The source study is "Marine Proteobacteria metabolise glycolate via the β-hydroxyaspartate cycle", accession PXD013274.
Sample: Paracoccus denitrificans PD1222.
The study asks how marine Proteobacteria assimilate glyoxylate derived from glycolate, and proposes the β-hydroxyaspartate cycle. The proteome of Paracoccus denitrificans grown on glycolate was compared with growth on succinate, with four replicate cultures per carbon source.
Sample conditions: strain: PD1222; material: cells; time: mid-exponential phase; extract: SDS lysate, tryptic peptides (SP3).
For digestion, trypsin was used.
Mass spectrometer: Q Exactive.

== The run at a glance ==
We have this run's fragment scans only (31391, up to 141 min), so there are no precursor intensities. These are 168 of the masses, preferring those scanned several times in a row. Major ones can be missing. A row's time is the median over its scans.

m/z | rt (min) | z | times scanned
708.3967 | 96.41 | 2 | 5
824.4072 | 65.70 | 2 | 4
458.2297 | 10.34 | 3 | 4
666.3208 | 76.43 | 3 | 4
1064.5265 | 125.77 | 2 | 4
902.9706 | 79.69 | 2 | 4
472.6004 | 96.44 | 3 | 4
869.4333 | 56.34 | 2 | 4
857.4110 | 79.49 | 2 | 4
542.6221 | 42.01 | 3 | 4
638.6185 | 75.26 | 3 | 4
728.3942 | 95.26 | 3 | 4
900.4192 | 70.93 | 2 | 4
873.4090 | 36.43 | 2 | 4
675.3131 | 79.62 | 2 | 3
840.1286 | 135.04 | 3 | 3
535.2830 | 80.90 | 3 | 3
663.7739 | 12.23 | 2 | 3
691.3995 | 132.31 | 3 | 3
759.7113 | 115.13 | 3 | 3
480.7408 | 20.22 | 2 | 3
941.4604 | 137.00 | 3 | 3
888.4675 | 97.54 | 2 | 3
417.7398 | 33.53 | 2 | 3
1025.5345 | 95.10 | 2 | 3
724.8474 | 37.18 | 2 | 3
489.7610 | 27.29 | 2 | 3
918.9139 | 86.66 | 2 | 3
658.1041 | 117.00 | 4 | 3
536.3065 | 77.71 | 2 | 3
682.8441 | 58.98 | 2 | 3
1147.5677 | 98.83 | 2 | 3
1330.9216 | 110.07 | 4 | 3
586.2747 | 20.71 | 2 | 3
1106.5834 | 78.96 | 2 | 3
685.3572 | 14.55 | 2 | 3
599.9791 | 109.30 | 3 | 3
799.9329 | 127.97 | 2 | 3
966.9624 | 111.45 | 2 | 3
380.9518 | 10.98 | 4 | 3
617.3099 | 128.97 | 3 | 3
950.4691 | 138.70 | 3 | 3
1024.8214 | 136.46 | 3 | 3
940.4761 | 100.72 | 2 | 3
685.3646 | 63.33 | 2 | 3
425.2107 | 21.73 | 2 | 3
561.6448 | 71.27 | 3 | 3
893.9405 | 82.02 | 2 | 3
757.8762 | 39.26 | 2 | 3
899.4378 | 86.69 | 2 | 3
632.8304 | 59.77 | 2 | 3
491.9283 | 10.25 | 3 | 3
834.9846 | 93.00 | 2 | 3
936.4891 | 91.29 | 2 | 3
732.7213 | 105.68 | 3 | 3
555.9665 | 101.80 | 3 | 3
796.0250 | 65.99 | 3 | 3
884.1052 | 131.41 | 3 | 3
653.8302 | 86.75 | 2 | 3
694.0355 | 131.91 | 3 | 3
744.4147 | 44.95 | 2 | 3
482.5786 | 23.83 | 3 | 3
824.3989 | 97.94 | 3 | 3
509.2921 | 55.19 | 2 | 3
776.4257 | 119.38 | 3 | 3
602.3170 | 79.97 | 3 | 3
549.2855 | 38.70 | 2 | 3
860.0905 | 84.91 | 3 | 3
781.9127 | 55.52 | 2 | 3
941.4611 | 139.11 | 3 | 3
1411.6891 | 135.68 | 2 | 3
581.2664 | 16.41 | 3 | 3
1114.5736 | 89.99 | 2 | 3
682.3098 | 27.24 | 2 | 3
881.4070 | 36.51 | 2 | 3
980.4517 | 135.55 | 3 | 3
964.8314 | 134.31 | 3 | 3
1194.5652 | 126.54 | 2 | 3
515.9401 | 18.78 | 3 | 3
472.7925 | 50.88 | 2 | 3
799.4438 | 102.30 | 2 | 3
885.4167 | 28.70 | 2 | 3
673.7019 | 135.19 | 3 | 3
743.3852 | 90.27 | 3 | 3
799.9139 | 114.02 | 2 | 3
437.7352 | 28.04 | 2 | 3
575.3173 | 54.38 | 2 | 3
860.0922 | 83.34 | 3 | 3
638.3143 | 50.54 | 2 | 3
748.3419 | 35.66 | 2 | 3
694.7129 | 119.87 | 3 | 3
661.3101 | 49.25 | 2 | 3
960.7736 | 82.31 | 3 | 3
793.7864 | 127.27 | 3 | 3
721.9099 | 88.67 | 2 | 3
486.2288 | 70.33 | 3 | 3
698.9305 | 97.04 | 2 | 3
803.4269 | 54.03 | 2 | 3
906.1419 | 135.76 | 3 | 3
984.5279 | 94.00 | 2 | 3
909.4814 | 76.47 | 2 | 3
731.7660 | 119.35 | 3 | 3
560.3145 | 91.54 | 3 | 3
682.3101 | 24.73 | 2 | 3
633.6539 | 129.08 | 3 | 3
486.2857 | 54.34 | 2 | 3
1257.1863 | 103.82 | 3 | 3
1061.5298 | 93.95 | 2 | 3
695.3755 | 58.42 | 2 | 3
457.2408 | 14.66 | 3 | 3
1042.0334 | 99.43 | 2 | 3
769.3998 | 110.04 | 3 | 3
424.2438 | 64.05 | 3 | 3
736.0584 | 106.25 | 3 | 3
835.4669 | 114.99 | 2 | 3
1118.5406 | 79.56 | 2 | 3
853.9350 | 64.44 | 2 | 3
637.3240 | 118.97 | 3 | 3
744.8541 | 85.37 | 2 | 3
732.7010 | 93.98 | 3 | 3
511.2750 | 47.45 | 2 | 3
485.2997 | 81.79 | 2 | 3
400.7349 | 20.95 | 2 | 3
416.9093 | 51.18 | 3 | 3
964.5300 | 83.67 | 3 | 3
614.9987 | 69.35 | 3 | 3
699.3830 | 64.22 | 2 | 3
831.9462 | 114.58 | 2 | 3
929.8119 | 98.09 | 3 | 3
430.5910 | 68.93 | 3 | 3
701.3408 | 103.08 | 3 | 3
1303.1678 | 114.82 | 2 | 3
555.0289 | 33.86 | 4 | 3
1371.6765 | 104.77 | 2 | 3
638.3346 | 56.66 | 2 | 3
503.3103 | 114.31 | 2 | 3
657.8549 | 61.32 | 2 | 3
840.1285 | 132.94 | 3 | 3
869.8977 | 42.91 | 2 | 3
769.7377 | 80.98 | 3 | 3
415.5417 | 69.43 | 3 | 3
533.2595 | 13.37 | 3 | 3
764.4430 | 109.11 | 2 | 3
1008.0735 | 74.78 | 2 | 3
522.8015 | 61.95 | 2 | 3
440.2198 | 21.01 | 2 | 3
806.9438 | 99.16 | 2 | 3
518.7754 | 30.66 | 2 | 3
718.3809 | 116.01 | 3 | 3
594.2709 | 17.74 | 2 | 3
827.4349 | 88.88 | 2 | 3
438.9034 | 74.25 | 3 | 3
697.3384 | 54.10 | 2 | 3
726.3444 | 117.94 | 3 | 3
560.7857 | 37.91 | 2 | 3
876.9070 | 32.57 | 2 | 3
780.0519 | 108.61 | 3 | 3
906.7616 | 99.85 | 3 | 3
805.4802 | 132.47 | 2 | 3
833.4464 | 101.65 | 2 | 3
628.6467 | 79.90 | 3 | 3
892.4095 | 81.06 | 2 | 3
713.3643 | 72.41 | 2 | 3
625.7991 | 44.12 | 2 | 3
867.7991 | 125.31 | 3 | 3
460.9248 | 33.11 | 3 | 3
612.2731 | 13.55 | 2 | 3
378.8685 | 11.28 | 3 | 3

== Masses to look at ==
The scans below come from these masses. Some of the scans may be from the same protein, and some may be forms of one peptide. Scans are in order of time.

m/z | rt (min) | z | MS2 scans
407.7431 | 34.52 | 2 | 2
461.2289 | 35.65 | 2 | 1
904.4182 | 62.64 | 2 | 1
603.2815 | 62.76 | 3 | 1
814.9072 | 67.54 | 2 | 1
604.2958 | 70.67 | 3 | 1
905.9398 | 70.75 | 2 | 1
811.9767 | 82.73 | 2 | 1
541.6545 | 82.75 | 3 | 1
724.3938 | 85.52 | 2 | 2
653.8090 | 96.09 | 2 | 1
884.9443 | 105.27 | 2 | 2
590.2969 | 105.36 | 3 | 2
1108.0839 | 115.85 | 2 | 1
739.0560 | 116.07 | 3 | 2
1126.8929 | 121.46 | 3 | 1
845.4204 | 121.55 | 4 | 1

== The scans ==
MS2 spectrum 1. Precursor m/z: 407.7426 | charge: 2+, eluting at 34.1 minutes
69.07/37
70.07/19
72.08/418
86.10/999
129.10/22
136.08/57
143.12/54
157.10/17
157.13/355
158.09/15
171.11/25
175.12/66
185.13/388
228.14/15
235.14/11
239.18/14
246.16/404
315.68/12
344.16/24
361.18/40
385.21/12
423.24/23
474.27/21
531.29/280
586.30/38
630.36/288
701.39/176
Identified fragments:
175.12: y1
246.16: y2
361.18: y3
474.27: y4
531.29: y5
630.36: y6
315.68: y6²⁺
701.39: y7
185.13: b2
158.09: y1-NH3
344.16: y3-NH3
157.13: a2
129.10: int. VG-CO
143.12: int. AV-CO
157.10: int. VG
171.11: int. AV
228.14: int. AVG
385.21: int. VGID
72.08: V immonium
86.10: L/I immonium
Leading candidate: IAVGIDAR
Match confidence: secure, 99%
Lower-ranked matches: n/a

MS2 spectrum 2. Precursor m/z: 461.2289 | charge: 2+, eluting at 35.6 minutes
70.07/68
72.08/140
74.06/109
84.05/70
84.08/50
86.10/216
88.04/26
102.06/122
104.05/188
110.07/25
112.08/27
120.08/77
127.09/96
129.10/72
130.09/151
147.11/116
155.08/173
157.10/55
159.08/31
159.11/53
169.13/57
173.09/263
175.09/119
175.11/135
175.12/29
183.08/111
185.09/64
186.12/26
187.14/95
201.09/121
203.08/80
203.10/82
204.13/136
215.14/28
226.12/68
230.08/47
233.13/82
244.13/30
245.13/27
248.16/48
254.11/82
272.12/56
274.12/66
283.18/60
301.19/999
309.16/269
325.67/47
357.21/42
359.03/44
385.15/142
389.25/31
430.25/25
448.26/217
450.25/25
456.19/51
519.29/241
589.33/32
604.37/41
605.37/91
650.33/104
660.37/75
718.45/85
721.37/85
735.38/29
Identified fragments:
147.11: y1
204.13: y2
301.19: y3
448.26: y4
519.29: y5
650.33: y6
325.67: y6²⁺
721.37: y7
201.09: b2
272.12: b3
129.10: y1-H2O
130.09: y1-NH3
186.12: y2-H2O
283.18: y3-H2O
183.08: b2-H2O
254.11: b3-H2O
385.15: b4-H2O
456.19: b5-H2O
102.06: a1
173.09: a2
244.13: a3
127.09: int. PG-CO
155.08: int. PG
175.09: int. AM-CO
203.08: int. AM
245.13: int. FP
274.12: int. AAM
70.07: P immonium
84.05: E-H2O immonium
84.08: K-NH3 immonium
104.05: M immonium
120.08: F immonium
Leading candidate: EAAMAFPGK
Match confidence: secure, 99%
Lower-ranked matches: n/a

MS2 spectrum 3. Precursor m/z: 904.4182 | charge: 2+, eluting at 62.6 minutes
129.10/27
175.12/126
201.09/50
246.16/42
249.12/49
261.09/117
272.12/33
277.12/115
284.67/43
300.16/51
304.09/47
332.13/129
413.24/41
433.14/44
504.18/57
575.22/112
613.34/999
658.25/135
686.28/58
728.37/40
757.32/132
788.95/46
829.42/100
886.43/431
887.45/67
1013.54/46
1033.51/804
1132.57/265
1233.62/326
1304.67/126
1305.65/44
Identified fragments:
175.12: y1
246.16: y2
613.34: y6
728.37: y7
829.42: y8
886.43: y9
1033.51: y10
1132.57: y11
1233.62: y12
1304.67: y13
304.09: b3
433.14: b4
504.18: b5
575.22: b6
658.25: b7-H2O
757.32: b8-H2O
201.09: int. EA
261.09: int. ME
272.12: int. EAA
332.13: int. MEA
Leading candidate: GDMEAATVFGTDPAAQAR
Match confidence: secure, 99%
Lower-ranked matches: n/a

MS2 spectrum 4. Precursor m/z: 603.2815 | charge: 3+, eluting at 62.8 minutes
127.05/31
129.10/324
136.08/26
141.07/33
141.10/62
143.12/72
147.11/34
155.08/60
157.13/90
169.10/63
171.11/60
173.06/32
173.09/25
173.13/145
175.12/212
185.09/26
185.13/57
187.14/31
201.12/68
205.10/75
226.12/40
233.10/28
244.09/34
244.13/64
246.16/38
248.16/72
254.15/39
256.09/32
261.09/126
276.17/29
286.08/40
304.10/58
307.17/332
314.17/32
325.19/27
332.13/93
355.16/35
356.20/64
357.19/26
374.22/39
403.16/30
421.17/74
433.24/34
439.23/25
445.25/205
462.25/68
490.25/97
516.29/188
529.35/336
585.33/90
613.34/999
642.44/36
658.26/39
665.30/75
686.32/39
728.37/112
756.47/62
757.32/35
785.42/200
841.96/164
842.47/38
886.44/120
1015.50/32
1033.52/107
Same neutral mass as scan 3, at another charge and at about the same time. Shared peaks include that scan's b3, y1, y2, y6, y7, y9 and y10.
Identified fragments:
175.12: y1
246.16: y2
374.22: y3
445.25: y4
516.29: y5
613.34: y6
307.17: y6²⁺
728.37: y7
886.44: y9
1033.52: y10
173.06: b2
304.10: b3
357.19: y3-NH3
1015.50: y10-H2O
286.08: b3-H2O
658.26: b7-H2O
757.32: b8-H2O
141.10: int. PA-CO
155.08: int. AT-H2O
169.10: int. PA
173.09: int. AT
173.13: int. TV-CO
201.12: int. TV
205.10: int. FG
226.12: int. AAT-H2O
233.10: int. ME-CO
244.13: int. AAT
261.09: int. ME
332.13: int. MEA
355.16: int. DPAA
403.16: int. MEAA
421.17: int. FGTD
439.23: int. PAAQA
Leading candidate: GDMEAATVFGTDPAAQAR
Match confidence: secure, 99%
Lower-ranked matches: n/a

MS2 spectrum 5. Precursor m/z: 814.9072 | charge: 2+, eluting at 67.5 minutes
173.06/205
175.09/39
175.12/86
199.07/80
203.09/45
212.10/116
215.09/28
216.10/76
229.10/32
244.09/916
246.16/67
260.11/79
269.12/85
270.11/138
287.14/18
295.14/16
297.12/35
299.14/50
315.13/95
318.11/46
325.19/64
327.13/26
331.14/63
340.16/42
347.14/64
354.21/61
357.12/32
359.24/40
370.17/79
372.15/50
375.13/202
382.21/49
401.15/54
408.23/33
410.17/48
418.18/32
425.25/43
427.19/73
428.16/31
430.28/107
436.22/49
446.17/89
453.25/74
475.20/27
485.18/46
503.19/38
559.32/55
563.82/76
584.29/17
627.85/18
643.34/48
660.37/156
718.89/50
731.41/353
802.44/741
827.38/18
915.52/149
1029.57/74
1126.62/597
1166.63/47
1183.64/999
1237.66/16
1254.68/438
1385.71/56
Identified fragments:
175.12: y1
246.16: y2
359.24: y3
430.28: y4
559.32: y5
660.37: y6
731.41: y7
802.44: y8
915.52: y9
1029.57: y10
1126.62: y11
563.82: y11²⁺
1183.64: y12
1254.68: y13
627.85: y13²⁺
1385.71: y14
173.06: b2
244.09: b3
375.13: b4
446.17: b5
503.19: b6
827.38: b9
643.34: y6-NH3
1166.63: y12-NH3
1237.66: y13-NH3
357.12: b4-H2O
428.16: b5-H2O
485.18: b6-H2O
216.10: a3
347.14: a4
418.18: a5
475.20: a6
175.09: int. AM-CO
203.09: int. AM
212.10: int. PN
260.11: int. GAM
269.12: int. GPN
325.19: int. PNI
331.14: int. GAMA
340.16: int. AGPN
382.21: int. GPNI
Leading candidate: DGAMAGPNIAATEALAR
Match confidence: secure, 99%
Lower-ranked matches: n/a

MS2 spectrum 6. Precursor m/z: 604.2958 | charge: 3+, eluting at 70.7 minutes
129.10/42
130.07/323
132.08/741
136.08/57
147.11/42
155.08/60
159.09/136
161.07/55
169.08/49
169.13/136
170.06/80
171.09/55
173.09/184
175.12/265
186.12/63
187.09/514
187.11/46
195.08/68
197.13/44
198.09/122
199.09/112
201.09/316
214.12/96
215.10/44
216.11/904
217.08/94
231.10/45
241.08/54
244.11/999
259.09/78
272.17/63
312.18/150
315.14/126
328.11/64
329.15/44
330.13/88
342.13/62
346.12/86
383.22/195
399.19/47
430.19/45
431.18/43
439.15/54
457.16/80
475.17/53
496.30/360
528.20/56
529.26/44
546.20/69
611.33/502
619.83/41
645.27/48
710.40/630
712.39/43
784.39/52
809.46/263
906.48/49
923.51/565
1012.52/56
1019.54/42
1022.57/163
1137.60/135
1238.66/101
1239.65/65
Identified fragments:
175.12: y1
312.18: y2
383.22: y3
496.30: y4
611.33: y5
710.40: y6
809.46: y7
923.51: y8
1022.57: y9
1137.60: y10
1238.66: y11
619.83: y11²⁺
784.39: y14²⁺
244.11: b2
315.14: b3
906.48: y8-NH3
216.11: a2
173.09: int. AE-CO
186.12: int. VN-CO
187.11: int. DV-CO
201.09: int. AE
214.12: int. VN
215.10: int. DV
217.08: int. TD
231.10: int. ET
241.08: int. EE-H2O
259.09: int. EE
328.11: int. ETD-H2O
329.15: int. DVN
330.13: int. AEE
346.12: int. ETD
430.19: int. TDVN
431.18: int. AEET
475.17: int. EETD
159.09: W immonium
Leading candidate: GWAEETDVNVVDLAHR
Match confidence: secure, 99%
Lower-ranked matches: n/a

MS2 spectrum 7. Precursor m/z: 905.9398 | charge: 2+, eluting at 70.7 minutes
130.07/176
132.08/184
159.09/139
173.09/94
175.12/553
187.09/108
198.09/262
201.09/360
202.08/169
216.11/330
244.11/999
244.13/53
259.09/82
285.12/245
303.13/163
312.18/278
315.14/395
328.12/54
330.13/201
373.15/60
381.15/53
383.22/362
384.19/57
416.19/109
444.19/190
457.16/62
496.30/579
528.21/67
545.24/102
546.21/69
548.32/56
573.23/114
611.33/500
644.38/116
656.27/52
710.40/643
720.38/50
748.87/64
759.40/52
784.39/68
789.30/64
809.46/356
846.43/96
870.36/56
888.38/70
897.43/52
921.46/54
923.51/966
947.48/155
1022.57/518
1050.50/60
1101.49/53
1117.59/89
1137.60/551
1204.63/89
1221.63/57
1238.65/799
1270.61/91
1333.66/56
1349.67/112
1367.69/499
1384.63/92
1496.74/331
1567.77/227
The same neutral mass as scan 6, in a different charge state and at about the same time. The peaks in common include scan 6's y5, y6, y7, y8, y9, y10, y11 and y14²⁺.
Identified fragments:
175.12: y1
312.18: y2
383.22: y3
496.30: y4
611.33: y5
710.40: y6
809.46: y7
923.51: y8
1022.57: y9
1137.60: y10
1238.65: y11
1367.69: y12
1496.74: y13
748.87: y13²⁺
1567.77: y14
784.39: y14²⁺
244.11: b2
315.14: b3
444.19: b4
573.23: b5
789.30: b7
888.38: b8
1101.49: b10
1221.63: y11-NH3
1349.67: y12-H2O
656.27: b6-H2O
870.36: b8-H2O
216.11: a2
416.19: a4
545.24: a5
897.43: prec-NH3²⁺
173.09: int. AE-CO
201.09: int. AE
259.09: int. EE
330.13: int. AEE
159.09: W immonium
Leading candidate: GWAEETDVNVVDLAHR
Match confidence: secure, 99%
Lower-ranked matches: n/a
Probably mixed in: SGVALNGYEGGQMPLYR [z=2] - b3 244.13, y4 548.32, y8 921.46, y9 1050.50, y12 1384.63

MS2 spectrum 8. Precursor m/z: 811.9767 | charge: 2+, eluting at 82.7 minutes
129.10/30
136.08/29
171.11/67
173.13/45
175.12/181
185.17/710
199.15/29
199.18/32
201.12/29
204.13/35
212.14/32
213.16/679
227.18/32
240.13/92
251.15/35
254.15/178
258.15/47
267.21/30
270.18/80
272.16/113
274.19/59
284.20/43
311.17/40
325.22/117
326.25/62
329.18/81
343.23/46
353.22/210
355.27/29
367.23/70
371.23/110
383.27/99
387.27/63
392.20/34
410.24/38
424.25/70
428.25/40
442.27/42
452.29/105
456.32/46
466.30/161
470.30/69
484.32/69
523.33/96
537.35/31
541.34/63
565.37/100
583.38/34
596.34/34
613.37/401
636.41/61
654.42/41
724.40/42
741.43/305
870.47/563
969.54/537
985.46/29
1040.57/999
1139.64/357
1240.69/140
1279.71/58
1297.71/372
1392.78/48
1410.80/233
Identified fragments:
175.12: y1
274.19: y2
387.27: y3
613.37: y5
741.43: y6
870.47: y7
969.54: y8
1040.57: y9
1139.64: y10
1240.69: y11
1297.71: y12
1410.80: y13
213.16: b2
326.25: b3
383.27: b4
484.32: b5
583.38: b6
654.42: b7
596.34: y5-NH3
724.40: y6-NH3
1279.71: y12-H2O
1392.78: y13-H2O
466.30: b5-H2O
565.37: b6-H2O
636.41: b7-H2O
185.17: a2
355.27: a4
456.32: a5
171.11: int. LG
173.13: int. TV-CO
199.18: int. IL-CO
201.12: int. TV
227.18: int. IL
240.13: int. GTV-H2O
254.15: int. LGT-H2O
258.15: int. GTV
270.18: int. VAV
272.16: int. LGT
284.20: int. ILG
329.18: int. GTVA
371.23: int. LGTV
Leading candidate: VILGTVAVEQPELVR
Match confidence: secure, 99%
Lower-ranked matches: n/a

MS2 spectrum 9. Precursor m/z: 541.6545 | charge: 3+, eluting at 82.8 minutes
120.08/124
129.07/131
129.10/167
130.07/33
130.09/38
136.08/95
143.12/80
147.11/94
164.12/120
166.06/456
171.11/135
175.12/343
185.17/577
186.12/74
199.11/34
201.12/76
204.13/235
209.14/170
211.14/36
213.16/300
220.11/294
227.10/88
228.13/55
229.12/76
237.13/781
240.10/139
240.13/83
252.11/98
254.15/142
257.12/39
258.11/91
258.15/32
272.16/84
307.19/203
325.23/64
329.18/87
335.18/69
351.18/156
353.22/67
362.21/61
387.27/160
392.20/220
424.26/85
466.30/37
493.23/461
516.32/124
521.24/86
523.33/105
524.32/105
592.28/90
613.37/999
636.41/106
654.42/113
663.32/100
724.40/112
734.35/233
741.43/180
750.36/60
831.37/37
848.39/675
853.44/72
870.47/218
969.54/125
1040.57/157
Same neutral mass as scan 8, in a different charge state and at about the same time. Shared peaks include scan 8's b7, y1, y3, y5, y6, y7, y8 and y9.
Identified fragments:
175.12: y1
387.27: y3
516.32: y4
613.37: y5
307.19: y5²⁺
741.43: y6
870.47: y7
969.54: y8
1040.57: y9
213.16: b2
654.42: b7
724.40: y6-NH3
362.21: y6-H2O²⁺
853.44: y7-NH3
466.30: b5-H2O
636.41: b7-H2O
185.17: a2
240.13: int. GTV-H2O
254.15: int. LGT-H2O
258.15: int. GTV
272.16: int. LGT
329.18: int. GTVA
Leading candidate: VILGTVAVEQPELVR
Match confidence: secure, 99%
Lower-ranked matches: n/a

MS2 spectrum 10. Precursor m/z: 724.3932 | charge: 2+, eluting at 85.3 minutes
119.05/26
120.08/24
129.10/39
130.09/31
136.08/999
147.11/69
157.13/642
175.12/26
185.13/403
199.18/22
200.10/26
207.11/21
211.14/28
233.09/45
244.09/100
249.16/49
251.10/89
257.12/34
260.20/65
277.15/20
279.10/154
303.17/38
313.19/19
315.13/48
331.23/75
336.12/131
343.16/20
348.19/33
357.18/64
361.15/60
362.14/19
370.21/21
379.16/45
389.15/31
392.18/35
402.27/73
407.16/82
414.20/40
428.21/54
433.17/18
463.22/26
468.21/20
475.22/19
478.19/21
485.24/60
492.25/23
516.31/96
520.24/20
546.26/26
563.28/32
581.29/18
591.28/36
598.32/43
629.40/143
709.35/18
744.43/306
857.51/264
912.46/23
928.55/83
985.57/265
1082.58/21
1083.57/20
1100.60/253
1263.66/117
Identified fragments:
147.11: y1
260.20: y2
331.23: y3
402.27: y4
516.31: y5
629.40: y6
744.43: y7
857.51: y8
928.55: y9
985.57: y10
1100.60: y11
1263.66: y12
185.13: b2
348.19: b3
463.22: b4
520.24: b5
591.28: b6
129.10: y1-H2O
130.09: y1-NH3
1082.58: y11-H2O
1083.57: y11-NH3
157.13: a2
492.25: a5
563.28: a6
244.09: int. DGA
249.16: int. LY-CO
251.10: int. YD-CO
257.12: int. NAA
277.15: int. LY
279.10: int. YD
336.12: int. YDG
343.16: int. DLN
357.18: int. DGAI
370.21: int. LNAA
392.18: int. LYD
407.16: int. YDGA
414.20: int. DLNA
136.08: Y immonium
Leading candidate: ALYDGAIDLNAALK
Match confidence: secure, 99%
Lower-ranked matches: n/a

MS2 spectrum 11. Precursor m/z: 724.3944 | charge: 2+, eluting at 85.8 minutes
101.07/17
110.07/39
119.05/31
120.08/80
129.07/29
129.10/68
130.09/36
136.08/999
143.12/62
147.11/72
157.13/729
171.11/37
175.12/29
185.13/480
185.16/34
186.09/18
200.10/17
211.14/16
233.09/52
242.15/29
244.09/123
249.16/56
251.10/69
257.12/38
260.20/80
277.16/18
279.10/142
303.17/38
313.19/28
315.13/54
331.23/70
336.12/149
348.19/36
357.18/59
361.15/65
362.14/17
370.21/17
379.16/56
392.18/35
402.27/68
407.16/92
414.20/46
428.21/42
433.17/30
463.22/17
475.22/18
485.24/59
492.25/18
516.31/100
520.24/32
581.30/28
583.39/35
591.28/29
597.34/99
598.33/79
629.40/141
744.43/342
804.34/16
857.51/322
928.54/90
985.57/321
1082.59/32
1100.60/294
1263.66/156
Same precursor as scan 10. Shared peaks include scan 10's y5, y6, y7, y8, y9, y10, y11 and y12.
Identified fragments:
147.11: y1
260.20: y2
331.23: y3
402.27: y4
516.31: y5
629.40: y6
744.43: y7
857.51: y8
928.54: y9
985.57: y10
1100.60: y11
1263.66: y12
185.13: b2
348.19: b3
463.22: b4
520.24: b5
591.28: b6
129.10: y1-H2O
130.09: y1-NH3
1082.59: y11-H2O
157.13: a2
492.25: a5
101.07: int. GA-CO
129.07: int. GA
186.09: int. NA
242.15: int. GAI
244.09: int. DGA
249.16: int. LY-CO
251.10: int. YD-CO
257.12: int. NAA
277.16: int. LY
279.10: int. YD
336.12: int. YDG
357.18: int. DGAI
370.21: int. LNAA
392.18: int. LYD
407.16: int. YDGA
414.20: int. DLNA
136.08: Y immonium
Leading candidate: ALYDGAIDLNAALK
Match confidence: secure, 99%
Lower-ranked matches: n/a

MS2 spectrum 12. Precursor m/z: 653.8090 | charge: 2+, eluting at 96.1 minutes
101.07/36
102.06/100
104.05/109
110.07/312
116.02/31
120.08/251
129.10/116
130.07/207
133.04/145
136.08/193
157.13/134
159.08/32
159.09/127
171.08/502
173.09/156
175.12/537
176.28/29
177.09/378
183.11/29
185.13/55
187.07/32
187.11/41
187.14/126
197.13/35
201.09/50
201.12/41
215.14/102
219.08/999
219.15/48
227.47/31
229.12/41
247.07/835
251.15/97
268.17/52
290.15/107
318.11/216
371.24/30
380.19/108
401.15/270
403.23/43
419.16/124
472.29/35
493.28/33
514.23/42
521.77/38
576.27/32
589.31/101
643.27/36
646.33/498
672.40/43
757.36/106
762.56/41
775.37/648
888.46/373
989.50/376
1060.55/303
Identified fragments:
175.12: y1
290.15: y2
403.23: y3
589.31: y4
646.33: y5
775.37: y6
888.46: y7
989.50: y8
1060.55: y9
247.07: b2
318.11: b3
419.16: b4
757.36: y6-H2O
521.77: y9-H2O²⁺
401.15: b4-H2O
514.23: b5-H2O
643.27: b6-H2O
219.08: a2
159.08: int. EG-CO
173.09: int. AT
187.07: int. EG
187.14: int. TI-CO
197.13: int. TI-H2O
201.12: int. LD-CO
215.14: int. TI
229.12: int. LD
102.06: E immonium
104.05: M immonium
159.09: W immonium
Leading candidate: DMATIEGWLDR
Match confidence: secure, 99%
Lower-ranked matches: n/a

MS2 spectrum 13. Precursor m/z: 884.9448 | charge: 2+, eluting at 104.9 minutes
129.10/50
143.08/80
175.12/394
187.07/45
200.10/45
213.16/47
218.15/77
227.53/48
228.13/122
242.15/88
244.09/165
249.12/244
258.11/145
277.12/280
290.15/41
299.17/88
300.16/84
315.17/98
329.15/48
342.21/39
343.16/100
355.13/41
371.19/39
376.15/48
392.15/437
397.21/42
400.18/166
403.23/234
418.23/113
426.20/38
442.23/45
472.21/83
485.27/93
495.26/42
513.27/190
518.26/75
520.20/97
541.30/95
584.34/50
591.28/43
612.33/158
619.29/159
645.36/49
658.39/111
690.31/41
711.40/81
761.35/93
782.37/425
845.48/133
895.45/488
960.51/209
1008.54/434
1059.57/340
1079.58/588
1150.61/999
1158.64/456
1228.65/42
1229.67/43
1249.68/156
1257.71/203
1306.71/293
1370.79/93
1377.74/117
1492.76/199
Identified fragments:
175.12: y1
290.15: y2
403.23: y3
518.26: y4
782.37: y6
895.45: y7
1008.54: y8
1079.58: y9
1150.61: y10
1249.68: y11
1306.71: y12
1377.74: y13
1492.76: y14
277.12: b2
392.15: b3
520.20: b5
690.31: b7
761.35: b8
249.12: a2
187.07: int. DA
228.13: int. AGV
242.15: int. VAA
244.09: int. DAG
299.17: int. AGVA
343.16: int. DAGV
Leading candidate: FEDAGVAAIIYTDIDR
Match confidence: secure, 99%
Lower-ranked matches: n/a
Probably mixed in: AAAGELVVVDSLNIAEAK [z=2] - b2 143.08, y2 218.15, b5 400.18, y4 418.23, b6 513.27, b7 612.33, y8 845.48, y10 1059.57, y11 1158.64, y12 1257.71, y13 1370.79

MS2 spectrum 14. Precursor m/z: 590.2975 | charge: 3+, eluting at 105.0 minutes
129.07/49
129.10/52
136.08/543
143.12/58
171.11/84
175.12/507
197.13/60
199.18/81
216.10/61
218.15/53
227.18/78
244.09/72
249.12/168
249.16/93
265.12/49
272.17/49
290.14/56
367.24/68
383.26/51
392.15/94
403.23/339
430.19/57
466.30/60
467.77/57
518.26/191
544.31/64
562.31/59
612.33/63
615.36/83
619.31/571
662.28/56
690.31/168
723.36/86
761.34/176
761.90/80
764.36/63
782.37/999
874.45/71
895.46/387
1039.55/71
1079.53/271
The same neutral mass as scan 13, at another charge and at about the same time. Recurring here: that scan's b7, b8, y1, y2, y3, y4, y6 and y7.
Identified fragments:
175.12: y1
290.14: y2
403.23: y3
518.26: y4
619.31: y5
782.37: y6
895.46: y7
392.15: b3
690.31: b7
761.34: b8
764.36: y6-H2O
249.12: a2
129.07: int. AG
143.12: int. VA-CO
171.11: int. VA
244.09: int. DAG
265.12: int. YT
136.08: Y immonium
Leading candidate: FEDAGVAAIIYTDIDR
Match confidence: secure, 99%
Lower-ranked matches: n/a

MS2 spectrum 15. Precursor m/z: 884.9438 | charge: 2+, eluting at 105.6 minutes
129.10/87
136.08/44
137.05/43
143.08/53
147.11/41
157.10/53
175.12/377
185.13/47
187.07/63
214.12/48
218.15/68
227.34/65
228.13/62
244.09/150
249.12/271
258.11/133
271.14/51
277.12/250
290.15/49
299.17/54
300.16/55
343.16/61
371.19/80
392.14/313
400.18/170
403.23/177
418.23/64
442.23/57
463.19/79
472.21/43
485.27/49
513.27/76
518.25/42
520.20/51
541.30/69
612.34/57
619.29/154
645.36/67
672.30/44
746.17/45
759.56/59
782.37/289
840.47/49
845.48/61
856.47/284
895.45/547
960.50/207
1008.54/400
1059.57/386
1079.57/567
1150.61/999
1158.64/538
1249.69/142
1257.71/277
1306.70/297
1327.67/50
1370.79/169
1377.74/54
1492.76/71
The same precursor as scan 13. Shared peaks include scan 13's y7, y8, y9, y10, y11, y12, y13 and y14.
Identified fragments:
175.12: y1
290.15: y2
403.23: y3
518.25: y4
782.37: y6
895.45: y7
1008.54: y8
1079.57: y9
1150.61: y10
1249.69: y11
1306.70: y12
1377.74: y13
1492.76: y14
277.12: b2
392.14: b3
463.19: b4
520.20: b5
672.30: b7-H2O
249.12: a2
129.10: int. GV-CO
157.10: int. GV
185.13: int. AI
187.07: int. DA
228.13: int. AGV
244.09: int. DAG
299.17: int. AGVA
343.16: int. DAGV
136.08: Y immonium
Leading candidate: FEDAGVAAIIYTDIDR
Match confidence: secure, 99%
Lower-ranked matches: n/a
Probably mixed in: AAAGELVVVDSLNIAEAK [z=2] - b2 143.08, y1 147.11, b3 214.12, y2 218.15, b4 271.14, b5 400.18, y4 418.23, b6 513.27, b7 612.34, y6 645.36, y8 845.48, y9 960.50, y10 1059.57, y11 1158.64, y12 1257.71, y13 1370.79

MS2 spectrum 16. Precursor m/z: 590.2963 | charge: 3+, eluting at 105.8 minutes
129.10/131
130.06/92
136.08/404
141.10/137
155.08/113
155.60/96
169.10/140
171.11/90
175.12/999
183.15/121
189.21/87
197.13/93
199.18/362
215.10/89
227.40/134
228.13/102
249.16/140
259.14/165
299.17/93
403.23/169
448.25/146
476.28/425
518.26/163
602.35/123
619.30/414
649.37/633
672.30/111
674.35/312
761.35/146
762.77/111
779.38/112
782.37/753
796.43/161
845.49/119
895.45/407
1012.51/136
The same precursor as scan 14. Recurring here: that scan's b8, y1, y3, y4, y5, y6 and y7.
Identified fragments:
175.12: y1
403.23: y3
518.26: y4
619.30: y5
782.37: y6
895.45: y7
761.35: b8
672.30: b7-H2O
171.11: int. VA
228.13: int. AGV
299.17: int. AGVA
136.08: Y immonium
Leading candidate: FEDAGVAAIIYTDIDR
Match confidence: probable, 90%
Lower-ranked matches: n/a

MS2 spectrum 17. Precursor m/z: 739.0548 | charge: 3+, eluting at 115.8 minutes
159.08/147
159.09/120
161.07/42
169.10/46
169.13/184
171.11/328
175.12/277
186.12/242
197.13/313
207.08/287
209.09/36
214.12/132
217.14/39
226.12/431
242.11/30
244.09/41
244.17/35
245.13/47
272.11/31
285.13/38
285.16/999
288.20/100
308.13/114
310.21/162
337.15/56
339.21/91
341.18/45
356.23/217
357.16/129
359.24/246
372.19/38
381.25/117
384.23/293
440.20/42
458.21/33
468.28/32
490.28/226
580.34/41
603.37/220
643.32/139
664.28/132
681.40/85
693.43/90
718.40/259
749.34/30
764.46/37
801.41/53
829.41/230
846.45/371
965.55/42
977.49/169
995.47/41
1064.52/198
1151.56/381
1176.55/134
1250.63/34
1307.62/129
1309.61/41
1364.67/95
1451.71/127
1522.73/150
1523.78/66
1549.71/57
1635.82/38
Identified fragments:
175.12: y1
288.20: y2
359.24: y3
490.28: y4
603.37: y5
718.40: y6
846.45: y7
977.49: y8
1064.52: y9
1151.56: y10
1250.63: y11
1364.67: y13
1451.71: y14
1522.73: y15
1635.82: y16
171.11: b2
285.16: b3
384.23: b4
580.34: b6
693.43: b7
764.46: b8
965.55: b11
356.23: a4
159.08: int. AS
169.13: int. VP-CO
186.12: int. VN-CO
197.13: int. VP
214.12: int. VN
244.09: int. QD
310.21: int. PVI
381.25: int. PVIA
468.28: int. PVIAS
Leading candidate: AVNVPVIASGGVSSMQDLMALR
Match confidence: secure, 99%
Lower-ranked matches: n/a

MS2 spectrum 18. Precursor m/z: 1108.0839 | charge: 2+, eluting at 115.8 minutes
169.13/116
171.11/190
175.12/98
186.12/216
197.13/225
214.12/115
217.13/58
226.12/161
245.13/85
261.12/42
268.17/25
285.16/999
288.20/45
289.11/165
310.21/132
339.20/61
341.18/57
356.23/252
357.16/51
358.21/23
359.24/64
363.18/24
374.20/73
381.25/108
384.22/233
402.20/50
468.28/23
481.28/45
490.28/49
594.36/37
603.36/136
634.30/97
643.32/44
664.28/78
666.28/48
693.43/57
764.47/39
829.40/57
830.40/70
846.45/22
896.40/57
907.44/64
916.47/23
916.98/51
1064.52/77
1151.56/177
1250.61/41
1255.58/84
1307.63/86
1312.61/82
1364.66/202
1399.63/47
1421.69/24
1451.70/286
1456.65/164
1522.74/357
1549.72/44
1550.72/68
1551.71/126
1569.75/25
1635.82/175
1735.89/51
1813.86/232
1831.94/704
Same neutral mass as scan 17, in a different charge state and at about the same time. Shared peaks include that scan's y7, y9, y10, y11, y13, y14, y15 and y16.
Identified fragments:
175.12: y1
288.20: y2
359.24: y3
490.28: y4
603.36: y5
846.45: y7
1064.52: y9
1151.56: y10
1250.61: y11
1307.63: y12
1364.66: y13
1451.70: y14
1522.74: y15
1635.82: y16
1831.94: y18
916.47: y18²⁺
171.11: b2
285.16: b3
384.22: b4
481.28: b5
693.43: b7
764.47: b8
356.23: a4
169.13: int. VP-CO
186.12: int. VN-CO
197.13: int. VP
214.12: int. VN
310.21: int. PVI
381.25: int. PVIA
468.28: int. PVIAS
Leading candidate: AVNVPVIASGGVSSMQDLMALR
Match confidence: secure, 99%
Lower-ranked matches: n/a

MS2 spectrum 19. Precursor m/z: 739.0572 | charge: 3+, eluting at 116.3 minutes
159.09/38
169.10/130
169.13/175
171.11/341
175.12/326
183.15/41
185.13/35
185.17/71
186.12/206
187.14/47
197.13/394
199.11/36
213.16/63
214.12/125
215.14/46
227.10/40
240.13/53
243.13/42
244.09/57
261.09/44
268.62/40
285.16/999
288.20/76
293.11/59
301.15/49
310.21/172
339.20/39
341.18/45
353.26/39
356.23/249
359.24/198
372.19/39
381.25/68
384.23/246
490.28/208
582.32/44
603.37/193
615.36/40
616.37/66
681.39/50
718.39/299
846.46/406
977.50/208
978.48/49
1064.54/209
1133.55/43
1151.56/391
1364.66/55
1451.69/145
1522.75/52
The same neutral mass as scan 18, at another charge and at about the same time. Recurring here: scan 18's y4, y5, y7, y9, y10, y13, y14 and y15.
Identified fragments:
175.12: y1
288.20: y2
359.24: y3
490.28: y4
603.37: y5
718.39: y6
846.46: y7
977.50: y8
1064.54: y9
1151.56: y10
1364.66: y13
1451.69: y14
1522.75: y15
171.11: b2
285.16: b3
384.23: b4
1133.55: y10-H2O
356.23: a4
169.13: int. VP-CO
185.13: int. IA
185.17: int. VI-CO
186.12: int. VN-CO
197.13: int. VP
213.16: int. VI
214.12: int. VN
244.09: int. QD
301.15: int. SGGV
310.21: int. PVI
381.25: int. PVIA
Leading candidate: AVNVPVIASGGVSSMQDLMALR
Match confidence: secure, 99%
Lower-ranked matches: n/a

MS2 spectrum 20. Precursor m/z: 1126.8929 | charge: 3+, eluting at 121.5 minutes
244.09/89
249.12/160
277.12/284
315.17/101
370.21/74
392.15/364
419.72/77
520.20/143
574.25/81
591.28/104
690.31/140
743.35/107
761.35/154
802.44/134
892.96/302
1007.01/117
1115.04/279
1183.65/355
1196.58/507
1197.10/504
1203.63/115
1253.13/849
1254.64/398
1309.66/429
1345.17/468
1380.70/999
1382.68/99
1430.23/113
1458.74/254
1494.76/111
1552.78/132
Relative to scan 13, this peptide measures about 1609.78 Da heavier. The peaks in common include scan 13's b2, b3, b5, b7 and b8.
Identified fragments:
802.44: y8
1183.65: y12
892.96: y18²⁺
1007.01: y20²⁺
1115.04: y22²⁺
1196.58: y23²⁺
1253.13: y24²⁺
1309.66: y25²⁺
1345.17: y26²⁺
1380.70: y27²⁺
1430.23: y28²⁺
1458.74: y29²⁺
277.12: b2
392.15: b3
520.20: b5
690.31: b7
761.35: b8
743.35: b8-H2O
249.12: a2
244.09: int. DAG
370.21: int. NIAA
Leading candidate: FEDAGVAAIIYTDIDRDGAMAGPNIAATEALAR
Match confidence: probable, 90%
Lower-ranked matches: n/a

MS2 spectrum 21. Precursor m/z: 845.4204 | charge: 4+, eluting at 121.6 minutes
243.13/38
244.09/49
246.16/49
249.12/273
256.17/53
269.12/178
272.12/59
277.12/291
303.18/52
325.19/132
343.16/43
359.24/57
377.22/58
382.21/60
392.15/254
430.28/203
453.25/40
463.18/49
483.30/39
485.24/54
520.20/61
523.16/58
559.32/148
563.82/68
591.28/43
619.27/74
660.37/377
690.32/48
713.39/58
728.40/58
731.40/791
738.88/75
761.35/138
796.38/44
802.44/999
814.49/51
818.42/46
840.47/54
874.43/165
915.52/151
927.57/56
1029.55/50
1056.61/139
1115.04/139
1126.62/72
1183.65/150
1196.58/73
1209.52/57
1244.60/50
Same neutral mass as scan 20, at another charge and at about the same time. Shared peaks include that scan's b3, b5, b7, b8, y8, y12, y22²⁺ and y23²⁺.
Identified fragments:
246.16: y2
359.24: y3
430.28: y4
559.32: y5
660.37: y6
731.40: y7
802.44: y8
915.52: y9
1029.55: y10
1126.62: y11
563.82: y11²⁺
1183.65: y12
1115.04: y22²⁺
1196.58: y23²⁺
277.12: b2
392.15: b3
463.18: b4
520.20: b5
619.27: b6
690.32: b7
761.35: b8
874.43: b9
713.39: y7-H2O
1244.60: y24-NH3²⁺
249.12: a2
591.28: a6
244.09: int. DAG
256.17: int. AAI
269.12: int. GPN
325.19: int. PNI
343.16: int. DAGV
382.21: int. GPNI
Leading candidate: FEDAGVAAIIYTDIDRDGAMAGPNIAATEALAR
Match confidence: secure, 99%
Lower-ranked matches: n/a

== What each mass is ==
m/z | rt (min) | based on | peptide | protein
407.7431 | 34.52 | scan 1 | IAVGIDAR | hisA
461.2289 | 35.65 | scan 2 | EAAMAFPGK | hisA
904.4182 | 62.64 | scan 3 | GDMEAATVFGTDPAAQAR | hisA
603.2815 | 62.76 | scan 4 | GDMEAATVFGTDPAAQAR | hisA
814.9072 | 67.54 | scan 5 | DGAMAGPNIAATEALAR | hisA
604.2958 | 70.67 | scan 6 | GWAEETDVNVVDLAHR | hisA
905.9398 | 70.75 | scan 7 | GWAEETDVNVVDLAHR | hisA
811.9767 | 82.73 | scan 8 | VILGTVAVEQPELVR | hisA
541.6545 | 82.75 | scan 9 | VILGTVAVEQPELVR | hisA
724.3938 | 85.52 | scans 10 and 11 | ALYDGAIDLNAALK | hisA
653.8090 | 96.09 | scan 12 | DMATIEGWLDR | hisA
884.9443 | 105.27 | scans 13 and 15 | FEDAGVAAIIYTDIDR | hisA
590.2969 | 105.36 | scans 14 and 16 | FEDAGVAAIIYTDIDR | hisA
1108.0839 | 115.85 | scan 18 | AVNVPVIASGGVSSMQDLMALR | hisA
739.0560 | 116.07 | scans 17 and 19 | AVNVPVIASGGVSSMQDLMALR | hisA
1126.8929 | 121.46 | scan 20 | FEDAGVAAIIYTDIDRDGAMAGPNIAATEALAR | hisA
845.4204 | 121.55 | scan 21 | FEDAGVAAIIYTDIDRDGAMAGPNIAATEALAR | hisA

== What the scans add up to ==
- Scans 1, 2, 3, 4, 5, 6, 7, 8, 9, 10, 11, 12, 13, 14, 15, 16, 17, 18, 19, 20 and 21: 11 peptides of 1-(5-phosphoribosyl)-5-[(5-phosphoribosylamino)methylideneamino] imidazole-4-carboxamide isomerase (hisA, A1B387). These scans cover residues 20-37, 85-95, 100-131, 139-209 and 222-235 of its 238 residues.